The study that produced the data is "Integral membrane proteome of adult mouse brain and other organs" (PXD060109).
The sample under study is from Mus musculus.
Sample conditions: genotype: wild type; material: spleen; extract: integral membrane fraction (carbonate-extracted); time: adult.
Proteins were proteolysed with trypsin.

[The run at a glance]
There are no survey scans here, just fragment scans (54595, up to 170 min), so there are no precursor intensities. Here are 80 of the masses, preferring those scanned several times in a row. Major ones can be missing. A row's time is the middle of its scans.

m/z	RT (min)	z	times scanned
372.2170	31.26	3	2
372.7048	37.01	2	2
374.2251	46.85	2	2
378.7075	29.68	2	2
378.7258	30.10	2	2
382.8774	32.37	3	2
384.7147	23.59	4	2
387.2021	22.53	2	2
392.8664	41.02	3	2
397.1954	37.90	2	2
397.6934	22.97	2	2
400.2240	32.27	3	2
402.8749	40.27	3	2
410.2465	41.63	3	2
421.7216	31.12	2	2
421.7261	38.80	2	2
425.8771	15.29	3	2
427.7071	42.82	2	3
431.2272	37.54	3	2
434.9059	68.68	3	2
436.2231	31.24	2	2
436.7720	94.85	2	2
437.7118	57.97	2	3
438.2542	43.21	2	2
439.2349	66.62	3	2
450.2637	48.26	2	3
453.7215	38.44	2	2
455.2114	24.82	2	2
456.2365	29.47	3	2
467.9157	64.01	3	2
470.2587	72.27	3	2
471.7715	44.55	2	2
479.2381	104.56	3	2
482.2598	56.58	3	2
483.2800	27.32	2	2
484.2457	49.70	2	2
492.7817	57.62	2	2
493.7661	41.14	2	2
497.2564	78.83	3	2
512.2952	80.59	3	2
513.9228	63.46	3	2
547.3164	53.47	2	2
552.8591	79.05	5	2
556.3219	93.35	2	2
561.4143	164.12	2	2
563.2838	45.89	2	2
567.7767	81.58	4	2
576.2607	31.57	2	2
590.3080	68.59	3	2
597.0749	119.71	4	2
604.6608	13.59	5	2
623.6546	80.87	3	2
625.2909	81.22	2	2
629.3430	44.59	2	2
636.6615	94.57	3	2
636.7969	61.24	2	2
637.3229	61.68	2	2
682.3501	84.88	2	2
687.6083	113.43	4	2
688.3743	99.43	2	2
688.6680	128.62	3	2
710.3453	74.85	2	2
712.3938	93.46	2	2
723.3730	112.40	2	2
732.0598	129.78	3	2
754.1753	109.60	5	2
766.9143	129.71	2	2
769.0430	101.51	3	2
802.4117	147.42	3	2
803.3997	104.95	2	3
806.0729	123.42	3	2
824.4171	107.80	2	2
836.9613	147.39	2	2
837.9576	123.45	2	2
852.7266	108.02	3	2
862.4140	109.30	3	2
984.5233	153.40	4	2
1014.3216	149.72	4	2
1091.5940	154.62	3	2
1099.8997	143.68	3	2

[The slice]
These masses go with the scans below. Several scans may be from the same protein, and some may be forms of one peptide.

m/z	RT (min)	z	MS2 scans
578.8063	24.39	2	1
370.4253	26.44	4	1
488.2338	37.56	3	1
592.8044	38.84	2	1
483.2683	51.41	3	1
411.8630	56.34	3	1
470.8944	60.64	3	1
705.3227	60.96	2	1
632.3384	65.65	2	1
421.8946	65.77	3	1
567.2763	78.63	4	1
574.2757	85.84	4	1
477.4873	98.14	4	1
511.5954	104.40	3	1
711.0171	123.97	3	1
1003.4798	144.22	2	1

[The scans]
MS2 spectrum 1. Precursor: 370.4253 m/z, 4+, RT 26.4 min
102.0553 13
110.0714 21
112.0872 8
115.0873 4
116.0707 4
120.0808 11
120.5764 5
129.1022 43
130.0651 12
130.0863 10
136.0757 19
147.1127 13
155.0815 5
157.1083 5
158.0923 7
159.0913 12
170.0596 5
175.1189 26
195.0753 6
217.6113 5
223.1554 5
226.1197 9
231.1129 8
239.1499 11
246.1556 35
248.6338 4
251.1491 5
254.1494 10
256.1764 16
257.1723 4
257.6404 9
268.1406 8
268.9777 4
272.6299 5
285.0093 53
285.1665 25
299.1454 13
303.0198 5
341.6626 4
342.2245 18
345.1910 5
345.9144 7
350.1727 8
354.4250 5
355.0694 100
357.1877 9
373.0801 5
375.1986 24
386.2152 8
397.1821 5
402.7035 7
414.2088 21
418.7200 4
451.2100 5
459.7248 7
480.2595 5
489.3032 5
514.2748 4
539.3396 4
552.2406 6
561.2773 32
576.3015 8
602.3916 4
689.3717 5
Peptide candidates:
1) RQEM(+15.99)NDKWEAR | 99%
From: Spectrin beta chain, erythrocytic (Sptb, P15508)
Ion assignments:
ion	m/z
immonium E	102.0553
immonium R-NH3	112.0872
y1-H2O	157.1083
y1-NH3	158.0923
immonium W	159.0913
y1	175.1189
y2	246.1556
a2	257.1723
b2-NH3	268.1406
y4-NH3²⁺	272.6299
b2	285.1665
y5²⁺	345.1910
precursor-CH4SO⁴⁺	354.4250
y3-H2O	357.1877
y3	375.1986
a3	386.2152
b3-NH3	397.1821
y6²⁺	402.7035
b3	414.2088
y7-NH3²⁺	451.2100
y7²⁺	459.7248
y4	561.2773
y5	689.3717

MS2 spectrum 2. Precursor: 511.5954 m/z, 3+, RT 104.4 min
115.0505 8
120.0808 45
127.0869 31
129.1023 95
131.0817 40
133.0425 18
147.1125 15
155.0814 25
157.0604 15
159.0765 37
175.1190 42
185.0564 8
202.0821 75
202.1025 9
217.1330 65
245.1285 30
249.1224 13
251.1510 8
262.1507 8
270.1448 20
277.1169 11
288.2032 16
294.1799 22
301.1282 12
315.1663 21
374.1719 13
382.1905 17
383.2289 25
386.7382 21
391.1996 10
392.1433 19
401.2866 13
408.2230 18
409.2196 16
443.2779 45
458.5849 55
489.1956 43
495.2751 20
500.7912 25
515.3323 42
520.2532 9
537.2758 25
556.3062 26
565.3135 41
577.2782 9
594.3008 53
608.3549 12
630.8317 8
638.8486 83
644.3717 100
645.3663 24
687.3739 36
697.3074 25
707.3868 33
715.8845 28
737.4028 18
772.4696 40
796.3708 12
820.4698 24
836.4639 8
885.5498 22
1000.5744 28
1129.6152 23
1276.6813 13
Peptide candidates:
1) LHMLLEVC(+57.02)QFSR | 99%
From: Spectrin beta chain, erythrocytic (Sptb, P15508)
Ion assignments:
ion	m/z
immonium F	120.0808
immonium C(cam)	133.0425
y1	175.1190
y2-NH3	245.1285
b2	251.1510
y2	262.1507
b3	382.1905
y3	409.2196
b4	495.2751
y4-NH3	520.2532
y4	537.2758
b5	608.3549
y5	697.3074
b6	737.4028
y6	796.3708
b7	836.4639
Looks chimeric with: TGPFEDLKENLIR/3 at m/z 511.28, with b2 159.0765, y2 288.2032, y3 401.2866, y4 515.3323, y5 644.3717, y6 772.4696, y7 885.5498, y8 1000.5744, y9 1129.6152, y10 1276.6813

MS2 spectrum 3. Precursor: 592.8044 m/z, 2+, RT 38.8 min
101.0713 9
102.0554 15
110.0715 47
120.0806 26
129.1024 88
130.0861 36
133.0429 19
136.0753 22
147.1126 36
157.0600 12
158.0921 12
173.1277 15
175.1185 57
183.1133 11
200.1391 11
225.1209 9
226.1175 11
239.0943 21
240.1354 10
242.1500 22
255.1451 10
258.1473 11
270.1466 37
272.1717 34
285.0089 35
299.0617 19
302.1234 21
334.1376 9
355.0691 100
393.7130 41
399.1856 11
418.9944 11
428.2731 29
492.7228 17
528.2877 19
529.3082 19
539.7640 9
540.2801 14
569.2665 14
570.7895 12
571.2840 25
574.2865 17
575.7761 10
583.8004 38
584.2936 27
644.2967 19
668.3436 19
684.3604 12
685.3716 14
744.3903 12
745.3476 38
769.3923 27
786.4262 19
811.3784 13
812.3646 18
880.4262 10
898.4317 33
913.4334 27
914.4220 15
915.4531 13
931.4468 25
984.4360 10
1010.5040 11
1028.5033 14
Peptide candidates:
1) (+27.99)-QIETQERPR | 90%
From: Spectrin beta chain, erythrocytic (Sptb, P15508)
Ion assignments:
ion	m/z
immonium Q	101.0713
immonium E	102.0554
b1	157.0600
y1-NH3	158.0921
y1	175.1185
a2	242.1500
y2-NH3	255.1451
b2	270.1466
y2	272.1717
y6²⁺	393.7130
b3	399.1856
y3	428.2731
y4-NH3	540.2801
precursor-H2O²⁺	583.8004
precursor-NH3²⁺	584.2936
y5-NH3	668.3436
y5	685.3716
y6-NH3	769.3923
y6	786.4262
y7-NH3	898.4317
b7	913.4334
y7	915.4531

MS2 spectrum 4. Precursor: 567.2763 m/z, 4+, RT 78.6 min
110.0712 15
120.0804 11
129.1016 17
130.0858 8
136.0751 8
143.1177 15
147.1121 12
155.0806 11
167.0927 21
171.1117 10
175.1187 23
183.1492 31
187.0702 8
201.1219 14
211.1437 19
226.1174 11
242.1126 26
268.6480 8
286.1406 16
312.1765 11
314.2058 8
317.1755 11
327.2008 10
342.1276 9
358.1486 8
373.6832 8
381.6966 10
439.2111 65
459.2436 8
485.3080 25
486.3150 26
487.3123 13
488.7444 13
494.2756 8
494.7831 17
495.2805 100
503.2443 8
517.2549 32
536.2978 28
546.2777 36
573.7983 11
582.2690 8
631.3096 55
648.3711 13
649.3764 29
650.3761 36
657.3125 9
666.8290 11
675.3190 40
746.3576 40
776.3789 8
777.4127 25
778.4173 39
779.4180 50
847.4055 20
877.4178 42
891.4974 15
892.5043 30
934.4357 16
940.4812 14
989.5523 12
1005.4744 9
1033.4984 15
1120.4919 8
Peptide candidates:
1) HRELPEDVGLDASTAESFHR | 99%
From: Spectrin beta chain, erythrocytic (Sptb, P15508)
Ion assignments:
ion	m/z
immonium H	110.0712
immonium F	120.0804
int GL-CO	143.1177
int GL	171.1117
y1	175.1187
int LP-CO	183.1492
int DA	187.0702
int LP	211.1437
b4²⁺	268.6480
int GLD	286.1406
y2	312.1765
b5²⁺	317.1755
int PED	342.1276
y6²⁺	373.6832
b6²⁺	381.6966
b7²⁺	439.2111
y3	459.2436
b8²⁺	488.7444
y9²⁺	503.2443
b9²⁺	517.2549
b4	536.2978
y4	546.2777
b10²⁺	573.7983
b11²⁺	631.3096
y5-H2O	657.3125
b12²⁺	666.8290
y5	675.3190
y6	746.3576
y7	847.4055
b7	877.4178
y8	934.4357
y9	1005.4744
b9	1033.4984
y10	1120.4919

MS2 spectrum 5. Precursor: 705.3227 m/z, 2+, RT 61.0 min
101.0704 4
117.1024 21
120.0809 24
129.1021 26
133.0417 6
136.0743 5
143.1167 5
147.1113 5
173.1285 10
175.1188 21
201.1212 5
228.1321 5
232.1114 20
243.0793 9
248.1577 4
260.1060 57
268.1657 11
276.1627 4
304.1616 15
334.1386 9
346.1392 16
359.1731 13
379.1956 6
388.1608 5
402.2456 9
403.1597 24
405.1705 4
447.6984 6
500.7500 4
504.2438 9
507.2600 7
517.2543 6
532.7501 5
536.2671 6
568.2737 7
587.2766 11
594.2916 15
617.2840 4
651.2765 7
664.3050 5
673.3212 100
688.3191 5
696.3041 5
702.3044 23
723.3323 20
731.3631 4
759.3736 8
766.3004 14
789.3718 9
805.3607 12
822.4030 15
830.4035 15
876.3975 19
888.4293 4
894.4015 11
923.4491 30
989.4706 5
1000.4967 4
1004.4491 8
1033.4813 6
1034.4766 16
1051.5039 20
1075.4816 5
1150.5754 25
Peptide candidates:
1) (-17.03)-QYAGLKDM(+15.99)AEER | 99%
From: Spectrin beta chain, erythrocytic (Sptb, P15508)
Ion assignments:
ion	m/z
immonium Q	101.0704
immonium Y	136.0743
y1	175.1188
y2	304.1616
b3	346.1392
b4	403.1597
y7²⁺	447.6984
y4	504.2438
y9²⁺	532.7501
y10²⁺	568.2737
y5-CH4SO	587.2766
y5	651.2765
precursor-CH4SO²⁺	673.3212
precursor-H2O²⁺	696.3041
y6-CH4SO	702.3044
b7	759.3736
y6	766.3004
y7-CH4SO	830.4035
y7-H2O	876.3975
y7	894.4015
y8-H2O	989.4706
Looks chimeric with: VC(+57.02)VQTVESGAMTK/2 at m/z 705.34, with y1 147.1113, b2 260.1060, b3 359.1731, y5 507.2600, y6 594.2916, y7 723.3323, y8 822.4030, y9 923.4491, y10 1051.5039, y11 1150.5754

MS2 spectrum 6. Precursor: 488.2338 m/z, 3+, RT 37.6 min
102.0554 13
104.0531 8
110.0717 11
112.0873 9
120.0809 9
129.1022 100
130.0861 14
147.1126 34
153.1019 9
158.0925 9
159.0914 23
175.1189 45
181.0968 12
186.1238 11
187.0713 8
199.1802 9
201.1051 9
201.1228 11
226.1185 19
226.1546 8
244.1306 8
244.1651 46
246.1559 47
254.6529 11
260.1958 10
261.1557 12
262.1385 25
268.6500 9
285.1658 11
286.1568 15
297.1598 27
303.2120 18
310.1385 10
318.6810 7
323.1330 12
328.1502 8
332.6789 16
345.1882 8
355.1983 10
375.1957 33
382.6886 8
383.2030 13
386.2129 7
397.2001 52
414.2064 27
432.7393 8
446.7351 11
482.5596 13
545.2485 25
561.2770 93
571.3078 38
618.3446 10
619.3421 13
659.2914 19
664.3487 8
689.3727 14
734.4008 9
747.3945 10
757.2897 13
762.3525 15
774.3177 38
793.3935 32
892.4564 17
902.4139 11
Compared with scan 1, the neutral mass is about 15.99 Da lighter. Recurring here: that scan's b2, b3, y1, y2, y3, y4, y5 and y5²⁺.
Peptide candidates:
1) RQEMNDKWEAR | 99%
From: Spectrin beta chain, erythrocytic (Sptb, P15508)
Ion assignments:
ion	m/z
immonium E	102.0554
immonium M	104.0531
immonium R-NH3	112.0873
y1-NH3	158.0925
immonium W	159.0914
y1	175.1189
y2	246.1559
b2	285.1658
y5²⁺	345.1882
y3	375.1957
a3	386.2129
b3	414.2064
precursor-NH3³⁺	482.5596
b4	545.2485
y4	561.2770
b5	659.2914
y5	689.3727
b6-NH3	757.2897
b6	774.3177
b7	902.4139

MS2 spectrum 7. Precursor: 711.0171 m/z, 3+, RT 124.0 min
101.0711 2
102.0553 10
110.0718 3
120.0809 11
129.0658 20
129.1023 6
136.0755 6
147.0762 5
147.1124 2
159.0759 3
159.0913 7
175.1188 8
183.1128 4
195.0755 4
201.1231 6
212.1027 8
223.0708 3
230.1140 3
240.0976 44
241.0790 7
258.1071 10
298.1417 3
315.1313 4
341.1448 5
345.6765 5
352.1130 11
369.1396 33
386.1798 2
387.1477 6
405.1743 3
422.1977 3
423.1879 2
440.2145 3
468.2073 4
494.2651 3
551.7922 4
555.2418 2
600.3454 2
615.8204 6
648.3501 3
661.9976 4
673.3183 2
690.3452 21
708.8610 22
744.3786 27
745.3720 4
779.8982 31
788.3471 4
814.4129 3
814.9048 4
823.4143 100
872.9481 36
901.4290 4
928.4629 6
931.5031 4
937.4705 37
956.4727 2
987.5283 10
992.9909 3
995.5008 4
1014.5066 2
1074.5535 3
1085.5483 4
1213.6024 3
Peptide candidates:
1) EQEVSAAWQALLDAC(+57.02)AGRR | 99%
From: Spectrin beta chain, erythrocytic (Sptb, P15508)
Ion assignments:
ion	m/z
immonium Q	101.0711
a1	102.0553
int AG	129.0658
int SA	159.0759
immonium W	159.0913
y1	175.1188
a2	230.1140
b2-H2O	240.0976
b2-NH3	241.0790
b2	258.1071
y6²⁺	345.6765
b3-H2O	369.1396
int AWQ	386.1798
b3	387.1477
b4-H2O	468.2073
y10²⁺	551.7922
b5-H2O	555.2418
y11²⁺	615.8204
y6-NH3	673.3183
y6	690.3452
y12²⁺	708.8610
y13²⁺	744.3786
y14²⁺	779.8982
y7-NH3	788.3471
y15-H2O²⁺	814.4129
y15-NH3²⁺	814.9048
y15²⁺	823.4143
y16²⁺	872.9481
y8-NH3	901.4290
y17-H2O²⁺	928.4629
y17²⁺	937.4705
y18-NH3²⁺	992.9909
y9-NH3	1014.5066
y10-NH3	1085.5483

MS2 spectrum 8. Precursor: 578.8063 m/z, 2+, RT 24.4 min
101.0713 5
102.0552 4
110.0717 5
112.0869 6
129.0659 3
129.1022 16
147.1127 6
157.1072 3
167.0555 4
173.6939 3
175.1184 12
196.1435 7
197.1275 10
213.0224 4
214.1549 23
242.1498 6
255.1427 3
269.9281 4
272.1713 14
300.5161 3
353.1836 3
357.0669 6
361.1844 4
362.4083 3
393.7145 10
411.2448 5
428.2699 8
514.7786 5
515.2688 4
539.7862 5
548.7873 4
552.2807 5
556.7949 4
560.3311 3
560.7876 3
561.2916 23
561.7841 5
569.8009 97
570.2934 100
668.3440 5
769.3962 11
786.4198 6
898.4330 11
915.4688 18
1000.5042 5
Relative to scan 3, this peptide measures about 28.00 Da lighter. Shared peaks include that scan's y1, y2, y3, y6, y6²⁺ and y7. Moved by the same mass: scan 3's b2 to 242.1498.
Peptide candidates:
1) QIETQERPR | 99%
From: Spectrin beta chain, erythrocytic (Sptb, P15508)
Ion assignments:
ion	m/z
a1	101.0713
immonium E	102.0552
immonium R-NH3	112.0869
y1-H2O	157.1072
y1	175.1184
a2	214.1549
b2	242.1498
y2-NH3	255.1427
y2	272.1713
b3-H2O	353.1836
y6²⁺	393.7145
y3-NH3	411.2448
y3	428.2699
y8²⁺	514.7786
precursor-H2O²⁺	569.8009
precursor-NH3²⁺	570.2934
y5-NH3	668.3440
y6-NH3	769.3962
y6	786.4198
y7-NH3	898.4330
y7	915.4688

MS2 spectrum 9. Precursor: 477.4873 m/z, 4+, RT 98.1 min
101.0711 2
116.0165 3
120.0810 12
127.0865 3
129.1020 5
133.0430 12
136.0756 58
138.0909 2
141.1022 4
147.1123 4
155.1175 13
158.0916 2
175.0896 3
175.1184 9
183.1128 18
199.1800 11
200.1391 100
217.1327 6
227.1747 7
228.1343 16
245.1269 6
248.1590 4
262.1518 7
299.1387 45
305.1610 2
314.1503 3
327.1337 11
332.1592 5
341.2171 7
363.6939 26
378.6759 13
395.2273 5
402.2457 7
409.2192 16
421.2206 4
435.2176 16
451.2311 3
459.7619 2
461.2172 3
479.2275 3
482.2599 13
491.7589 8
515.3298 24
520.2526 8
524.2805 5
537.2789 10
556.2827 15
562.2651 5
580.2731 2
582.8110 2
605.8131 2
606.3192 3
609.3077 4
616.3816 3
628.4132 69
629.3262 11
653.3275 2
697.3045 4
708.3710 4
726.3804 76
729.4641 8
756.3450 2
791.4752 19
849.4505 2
Relative to scan 2, this peptide measures about 374.16 Da heavier. Recurring here: that scan's y1, y2, y3, y4 and y5. Moved by the same mass: that scan's b3 to 756.3450 (b6 here).
Peptide candidates:
1) SDRLHM(+15.99)LLEVC(+57.02)QFSR | 99%
From: Spectrin beta chain, erythrocytic (Sptb, P15508)
Ion assignments:
ion	m/z
immonium Q	101.0711
immonium F	120.0810
immonium C(cam)	133.0430
y1-NH3	158.0916
y1	175.1184
y2-NH3	245.1269
y2	262.1518
b5²⁺	305.1610
b6²⁺	378.6759
y3	409.2192
b7²⁺	435.2176
y11³⁺	479.2275
b8²⁺	491.7589
y4-NH3	520.2526
y4	537.2789
b9²⁺	556.2827
b10²⁺	605.8131
b10²⁺ iso1	606.3192
b5	609.3077
y5	697.3045
b6	756.3450
Looks chimeric with: NLPFSFTK/2 at m/z 477.26, with y1 147.1123, b2 228.1343, y2 248.1590, y3 395.2273, y4 482.2599, y5 629.3262, y6 726.3804

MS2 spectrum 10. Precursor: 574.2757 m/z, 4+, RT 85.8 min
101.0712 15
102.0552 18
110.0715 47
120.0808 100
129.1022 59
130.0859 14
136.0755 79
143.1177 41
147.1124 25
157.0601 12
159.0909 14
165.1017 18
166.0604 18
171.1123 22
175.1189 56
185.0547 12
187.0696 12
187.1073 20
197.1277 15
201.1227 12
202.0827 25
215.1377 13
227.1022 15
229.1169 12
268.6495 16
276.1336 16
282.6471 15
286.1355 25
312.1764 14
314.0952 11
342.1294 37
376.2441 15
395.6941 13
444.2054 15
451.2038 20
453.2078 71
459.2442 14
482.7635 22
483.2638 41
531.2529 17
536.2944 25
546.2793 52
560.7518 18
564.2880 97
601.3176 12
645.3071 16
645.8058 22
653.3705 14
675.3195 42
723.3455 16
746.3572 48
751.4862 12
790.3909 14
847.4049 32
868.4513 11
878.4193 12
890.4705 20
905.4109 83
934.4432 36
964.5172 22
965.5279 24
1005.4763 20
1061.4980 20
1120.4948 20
Relative to scan 4, this peptide measures about 28.00 Da heavier. The peaks in common include scan 4's y3, y4, y5, y6, y7, y8, y9 and y10. Moved by the same mass, divided by the ion's charge: that scan's b4 to 564.2880, b4²⁺ to 282.6471, b6²⁺ to 395.6941, b7 to 905.4109, b7²⁺ to 453.2078.
Peptide candidates:
1) (+27.99)-HRELPEDVGLDASTAESFHR | 80%
2) anything else | 20%
From: Spectrin beta chain, erythrocytic (Sptb, P15508), if the peptide is right
Ion assignments:
ion	m/z
immonium E	102.0552
immonium H	110.0715
immonium F	120.0808
int GL-CO	143.1177
b1	166.0604
int GL	171.1123
y1	175.1189
int DA	187.0696
int LD-CO	201.1227
int PE	227.1022
int LD	229.1169
b4²⁺	282.6471
y2	312.1764
int PED	342.1294
b6²⁺	395.6941
b7-H2O²⁺	444.2054
b3	451.2038
b7²⁺	453.2078
y3	459.2442
b9²⁺	531.2529
a4	536.2944
y4	546.2793
y10²⁺	560.7518
b4	564.2880
b11²⁺	645.3071
y12²⁺	645.8058
y5	675.3195
y6	746.3572
b6	790.3909
y7	847.4049
b7	905.4109
y8	934.4432
y9	1005.4763
b9	1061.4980
y10	1120.4948

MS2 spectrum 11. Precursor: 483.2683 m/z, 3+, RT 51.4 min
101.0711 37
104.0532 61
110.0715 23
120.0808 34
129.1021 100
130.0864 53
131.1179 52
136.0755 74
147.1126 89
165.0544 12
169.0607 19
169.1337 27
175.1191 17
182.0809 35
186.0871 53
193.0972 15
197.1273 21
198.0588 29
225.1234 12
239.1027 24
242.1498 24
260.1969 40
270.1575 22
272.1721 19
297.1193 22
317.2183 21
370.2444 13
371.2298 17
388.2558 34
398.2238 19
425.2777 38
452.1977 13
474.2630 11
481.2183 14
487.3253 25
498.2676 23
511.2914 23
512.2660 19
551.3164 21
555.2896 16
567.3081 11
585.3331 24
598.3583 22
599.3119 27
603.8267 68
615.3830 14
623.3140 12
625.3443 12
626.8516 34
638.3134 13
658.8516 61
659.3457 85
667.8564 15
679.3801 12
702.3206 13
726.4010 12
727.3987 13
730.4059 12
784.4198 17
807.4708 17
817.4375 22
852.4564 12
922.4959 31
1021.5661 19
Peptide candidates:
1) LQGQVDKQYAGLK | 99%
From: Spectrin beta chain, erythrocytic (Sptb, P15508)
Ion assignments:
ion	m/z
immonium Q	101.0711
y1-H2O	129.1021
y1-NH3	130.0864
immonium Y	136.0755
y1	147.1126
int QG	186.0871
b2-NH3	225.1234
b2	242.1498
y2	260.1969
y3	317.2183
y4-H2O	370.2444
y4-NH3	371.2298
y4	388.2558
y9²⁺	511.2914
y5	551.3164
y11²⁺	603.8267
b6-H2O	623.3140
y12-H2O²⁺	658.8516
y12-NH3²⁺	659.3457
y12²⁺	667.8564
y6	679.3801
y7	807.4708
y8	922.4959
y9	1021.5661
Looks chimeric with: MM(+15.99)RPVSDQVQIK/3 at m/z 483.25, with y4 487.3253, y5 615.3830, y6 730.4059, y7 817.4375

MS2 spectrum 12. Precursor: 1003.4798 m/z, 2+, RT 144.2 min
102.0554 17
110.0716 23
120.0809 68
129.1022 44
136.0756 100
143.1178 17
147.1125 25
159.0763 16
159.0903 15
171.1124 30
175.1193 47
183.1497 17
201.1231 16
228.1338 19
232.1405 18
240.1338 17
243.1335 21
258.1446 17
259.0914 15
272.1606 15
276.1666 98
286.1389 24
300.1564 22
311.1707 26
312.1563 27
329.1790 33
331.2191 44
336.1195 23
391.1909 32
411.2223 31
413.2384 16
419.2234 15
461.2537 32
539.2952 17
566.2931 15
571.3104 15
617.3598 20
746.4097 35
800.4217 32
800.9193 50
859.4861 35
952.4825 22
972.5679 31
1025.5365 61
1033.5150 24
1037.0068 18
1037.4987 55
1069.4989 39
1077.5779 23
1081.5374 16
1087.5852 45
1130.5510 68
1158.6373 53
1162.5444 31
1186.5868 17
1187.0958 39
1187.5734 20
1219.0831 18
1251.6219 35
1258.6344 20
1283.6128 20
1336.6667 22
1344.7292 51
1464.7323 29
Peptide candidates:
1) DGLNDM(+15.99)WADLLELIDTR | 99%
From: Spectrin beta chain, erythrocytic (Sptb, P15508)
Ion assignments:
ion	m/z
immonium E	102.0554
immonium W	159.0903
y1	175.1193
a3	258.1446
y2	276.1666
b3	286.1389
int ADL	300.1564
y3	391.1909
int ADLL	413.2384
y10-NH3²⁺	571.3104
y5	617.3598
y6	746.4097
y7	859.4861
y8	972.5679
y9	1087.5852
y10	1158.6373
y11	1344.7292

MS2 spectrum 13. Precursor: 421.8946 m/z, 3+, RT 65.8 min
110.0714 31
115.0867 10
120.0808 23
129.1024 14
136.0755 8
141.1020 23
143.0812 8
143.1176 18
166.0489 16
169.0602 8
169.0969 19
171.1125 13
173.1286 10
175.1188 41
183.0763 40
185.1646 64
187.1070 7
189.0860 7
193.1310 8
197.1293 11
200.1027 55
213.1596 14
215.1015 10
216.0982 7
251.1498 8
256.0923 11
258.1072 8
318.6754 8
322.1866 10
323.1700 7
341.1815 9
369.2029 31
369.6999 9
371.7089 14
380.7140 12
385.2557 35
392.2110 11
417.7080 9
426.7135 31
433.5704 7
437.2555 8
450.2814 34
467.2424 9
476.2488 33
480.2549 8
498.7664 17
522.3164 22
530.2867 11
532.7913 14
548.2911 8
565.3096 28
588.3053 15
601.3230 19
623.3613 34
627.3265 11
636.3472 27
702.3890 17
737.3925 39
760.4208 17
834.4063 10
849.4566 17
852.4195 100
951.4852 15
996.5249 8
Peptide candidates:
1) AQLVDTADKFR | 99%
From: Spectrin beta chain, erythrocytic (Sptb, P15508)
Ion assignments:
ion	m/z
immonium F	120.0808
y1	175.1188
b2-NH3	183.0763
int LV-CO	185.1646
int VD-CO	187.1070
b2	200.1027
int LV	213.1596
int VD	215.1015
y5²⁺	318.6754
y2	322.1866
y6²⁺	369.2029
y7-H2O²⁺	417.7080
y7²⁺	426.7135
y3	450.2814
y8-H2O²⁺	467.2424
y8²⁺	476.2488
y9²⁺	532.7913
y4	565.3096
y10-NH3²⁺	588.3053
y5	636.3472
y6	737.3925
y7-H2O	834.4063
y7	852.4195
y8	951.4852

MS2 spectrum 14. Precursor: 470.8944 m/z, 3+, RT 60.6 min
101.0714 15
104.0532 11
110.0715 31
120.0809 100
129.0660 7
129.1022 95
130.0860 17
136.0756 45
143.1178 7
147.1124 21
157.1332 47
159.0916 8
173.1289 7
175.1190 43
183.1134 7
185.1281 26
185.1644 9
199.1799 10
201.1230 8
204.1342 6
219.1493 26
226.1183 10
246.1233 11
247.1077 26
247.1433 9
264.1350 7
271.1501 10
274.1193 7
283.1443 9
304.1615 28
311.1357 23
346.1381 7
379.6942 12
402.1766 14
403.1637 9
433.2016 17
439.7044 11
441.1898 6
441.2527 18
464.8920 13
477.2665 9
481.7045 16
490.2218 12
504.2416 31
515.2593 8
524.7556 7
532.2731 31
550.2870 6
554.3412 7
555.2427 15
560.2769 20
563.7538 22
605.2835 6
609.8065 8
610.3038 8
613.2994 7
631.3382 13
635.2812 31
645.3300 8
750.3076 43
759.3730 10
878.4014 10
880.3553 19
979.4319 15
Compared with scan 5, the neutral mass is about 1.03 Da heavier. Recurring here: scan 5's y1, y2 and y4.
Peptide candidates:
1) QYAGLKDMAEER | 99%
From: Spectrin beta chain, erythrocytic (Sptb, P15508)
Ion assignments:
ion	m/z
a1	101.0714
immonium M	104.0532
immonium Y	136.0756
y1	175.1190
a2	264.1350
b2-H2O	274.1193
y2	304.1615
b3-NH3	346.1381
b7-H2O²⁺	379.6942
b4-H2O	402.1766
b4-NH3	403.1637
y3	433.2016
y7²⁺	439.7044
precursor-H2O³⁺	464.8920
y4	504.2416
b5-H2O	515.2593
y9²⁺	524.7556
y10²⁺	560.2769
y5	635.2812
y6	750.3076
b7-NH3	759.3730
y7	878.4014

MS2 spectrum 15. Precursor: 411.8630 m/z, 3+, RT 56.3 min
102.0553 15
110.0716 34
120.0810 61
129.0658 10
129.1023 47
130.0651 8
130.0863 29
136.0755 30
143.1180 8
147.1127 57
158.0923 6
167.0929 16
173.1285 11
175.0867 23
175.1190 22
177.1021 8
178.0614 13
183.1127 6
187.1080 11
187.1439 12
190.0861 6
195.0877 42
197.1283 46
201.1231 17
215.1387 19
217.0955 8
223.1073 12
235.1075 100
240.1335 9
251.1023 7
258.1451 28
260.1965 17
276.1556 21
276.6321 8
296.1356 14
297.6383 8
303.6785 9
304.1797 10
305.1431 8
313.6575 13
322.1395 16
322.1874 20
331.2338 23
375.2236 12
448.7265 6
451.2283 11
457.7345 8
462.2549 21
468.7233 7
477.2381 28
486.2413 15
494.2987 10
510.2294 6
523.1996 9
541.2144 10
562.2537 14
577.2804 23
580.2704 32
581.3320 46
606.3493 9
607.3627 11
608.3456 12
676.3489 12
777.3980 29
Peptide candidates:
1) DFGHTVDSVEK | 99%
From: Spectrin beta chain, erythrocytic (Sptb, P15508)
Ion assignments:
ion	m/z
immonium E	102.0553
immonium H	110.0716
immonium F	120.0810
y1-H2O	129.1023
y1-NH3	130.0863
y1	147.1127
a2	235.1075
y2-H2O	258.1451
y2	276.1556
int GHT	296.1356
y3	375.2236
y8-H2O²⁺	448.7265
y8²⁺	457.7345
y4	462.2549
y9-H2O²⁺	477.2381
y9²⁺	486.2413
y5	577.2804
y6	676.3489
y7	777.3980

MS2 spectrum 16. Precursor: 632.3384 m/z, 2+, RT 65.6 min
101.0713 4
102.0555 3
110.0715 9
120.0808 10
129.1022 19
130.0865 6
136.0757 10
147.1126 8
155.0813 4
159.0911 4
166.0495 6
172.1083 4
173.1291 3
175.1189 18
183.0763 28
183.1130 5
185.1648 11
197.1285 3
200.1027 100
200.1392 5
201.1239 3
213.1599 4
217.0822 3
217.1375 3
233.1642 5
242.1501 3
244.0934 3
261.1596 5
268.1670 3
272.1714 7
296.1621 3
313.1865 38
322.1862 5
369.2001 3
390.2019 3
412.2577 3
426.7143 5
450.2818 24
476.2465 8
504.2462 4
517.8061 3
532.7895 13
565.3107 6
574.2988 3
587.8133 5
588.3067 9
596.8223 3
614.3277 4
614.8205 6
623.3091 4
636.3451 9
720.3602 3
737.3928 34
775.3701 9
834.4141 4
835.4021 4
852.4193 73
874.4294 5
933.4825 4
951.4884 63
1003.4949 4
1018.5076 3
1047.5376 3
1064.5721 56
Same neutral mass as scan 13, in a different charge state and at about the same time. Shared peaks include scan 13's y5, y6, y6²⁺, y7, y7²⁺, y8, y8²⁺ and y9²⁺.
Peptide candidates:
1) AQLVDTADKFR | 99%
From: Spectrin beta chain, erythrocytic (Sptb, P15508)
Ion assignments:
ion	m/z
immonium Q	101.0713
immonium F	120.0808
a2	172.1083
y1	175.1189
b2-NH3	183.0763
int LV-CO	185.1648
b2	200.1027
int LV	213.1599
int DT	217.0822
int QL	242.1501
b3-NH3	296.1621
b3	313.1865
y2	322.1862
y6²⁺	369.2001
b4	412.2577
y7²⁺	426.7143
y3	450.2818
y8²⁺	476.2465
y9²⁺	532.7895
y4	565.3107
y10-H2O²⁺	587.8133
y10-NH3²⁺	588.3067
y10²⁺	596.8223
y5	636.3451
y6-NH3	720.3602
y6	737.3928
y7-H2O	834.4141
y7	852.4193
y8-H2O	933.4825
y8	951.4884
y9-NH3	1047.5376
y9	1064.5721

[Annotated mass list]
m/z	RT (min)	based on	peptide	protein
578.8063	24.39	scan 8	QIETQERPR	Sptb
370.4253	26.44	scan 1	RQEM(+15.99)NDKWEAR	Sptb
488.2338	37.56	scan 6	RQEMNDKWEAR	Sptb
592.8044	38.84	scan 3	(+27.99)-QIETQERPR	Sptb
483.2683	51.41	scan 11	LQGQVDKQYAGLK	Sptb
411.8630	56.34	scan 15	DFGHTVDSVEK	Sptb
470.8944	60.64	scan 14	QYAGLKDMAEER	Sptb
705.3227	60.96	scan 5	(-17.03)-QYAGLKDM(+15.99)AEER	Sptb
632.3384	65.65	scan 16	AQLVDTADKFR	Sptb
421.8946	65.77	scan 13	AQLVDTADKFR	Sptb
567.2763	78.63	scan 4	HRELPEDVGLDASTAESFHR	Sptb
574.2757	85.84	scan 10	(+27.99)-HRELPEDVGLDASTAESFHR (uncertain)	Sptb, if the peptide is right
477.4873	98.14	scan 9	SDRLHM(+15.99)LLEVC(+57.02)QFSR	Sptb
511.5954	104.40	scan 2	LHMLLEVC(+57.02)QFSR	Sptb
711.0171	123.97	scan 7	EQEVSAAWQALLDAC(+57.02)AGRR	Sptb
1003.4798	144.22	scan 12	DGLNDM(+15.99)WADLLELIDTR	Sptb

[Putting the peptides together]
- Scans 1, 2, 3, 4, 5, 6, 7, 8, 9, 11, 12, 13, 14, 15 and 16: 11 peptides of Spectrin beta chain, erythrocytic (Sptb, P15508). These scans cover residues 1656-1674, 1764-1780, 1808-1827, 1869-1898, 1916-1924, 1982-2007 and 2027-2037 of its 2128 residues. Scan 10 may belong here too.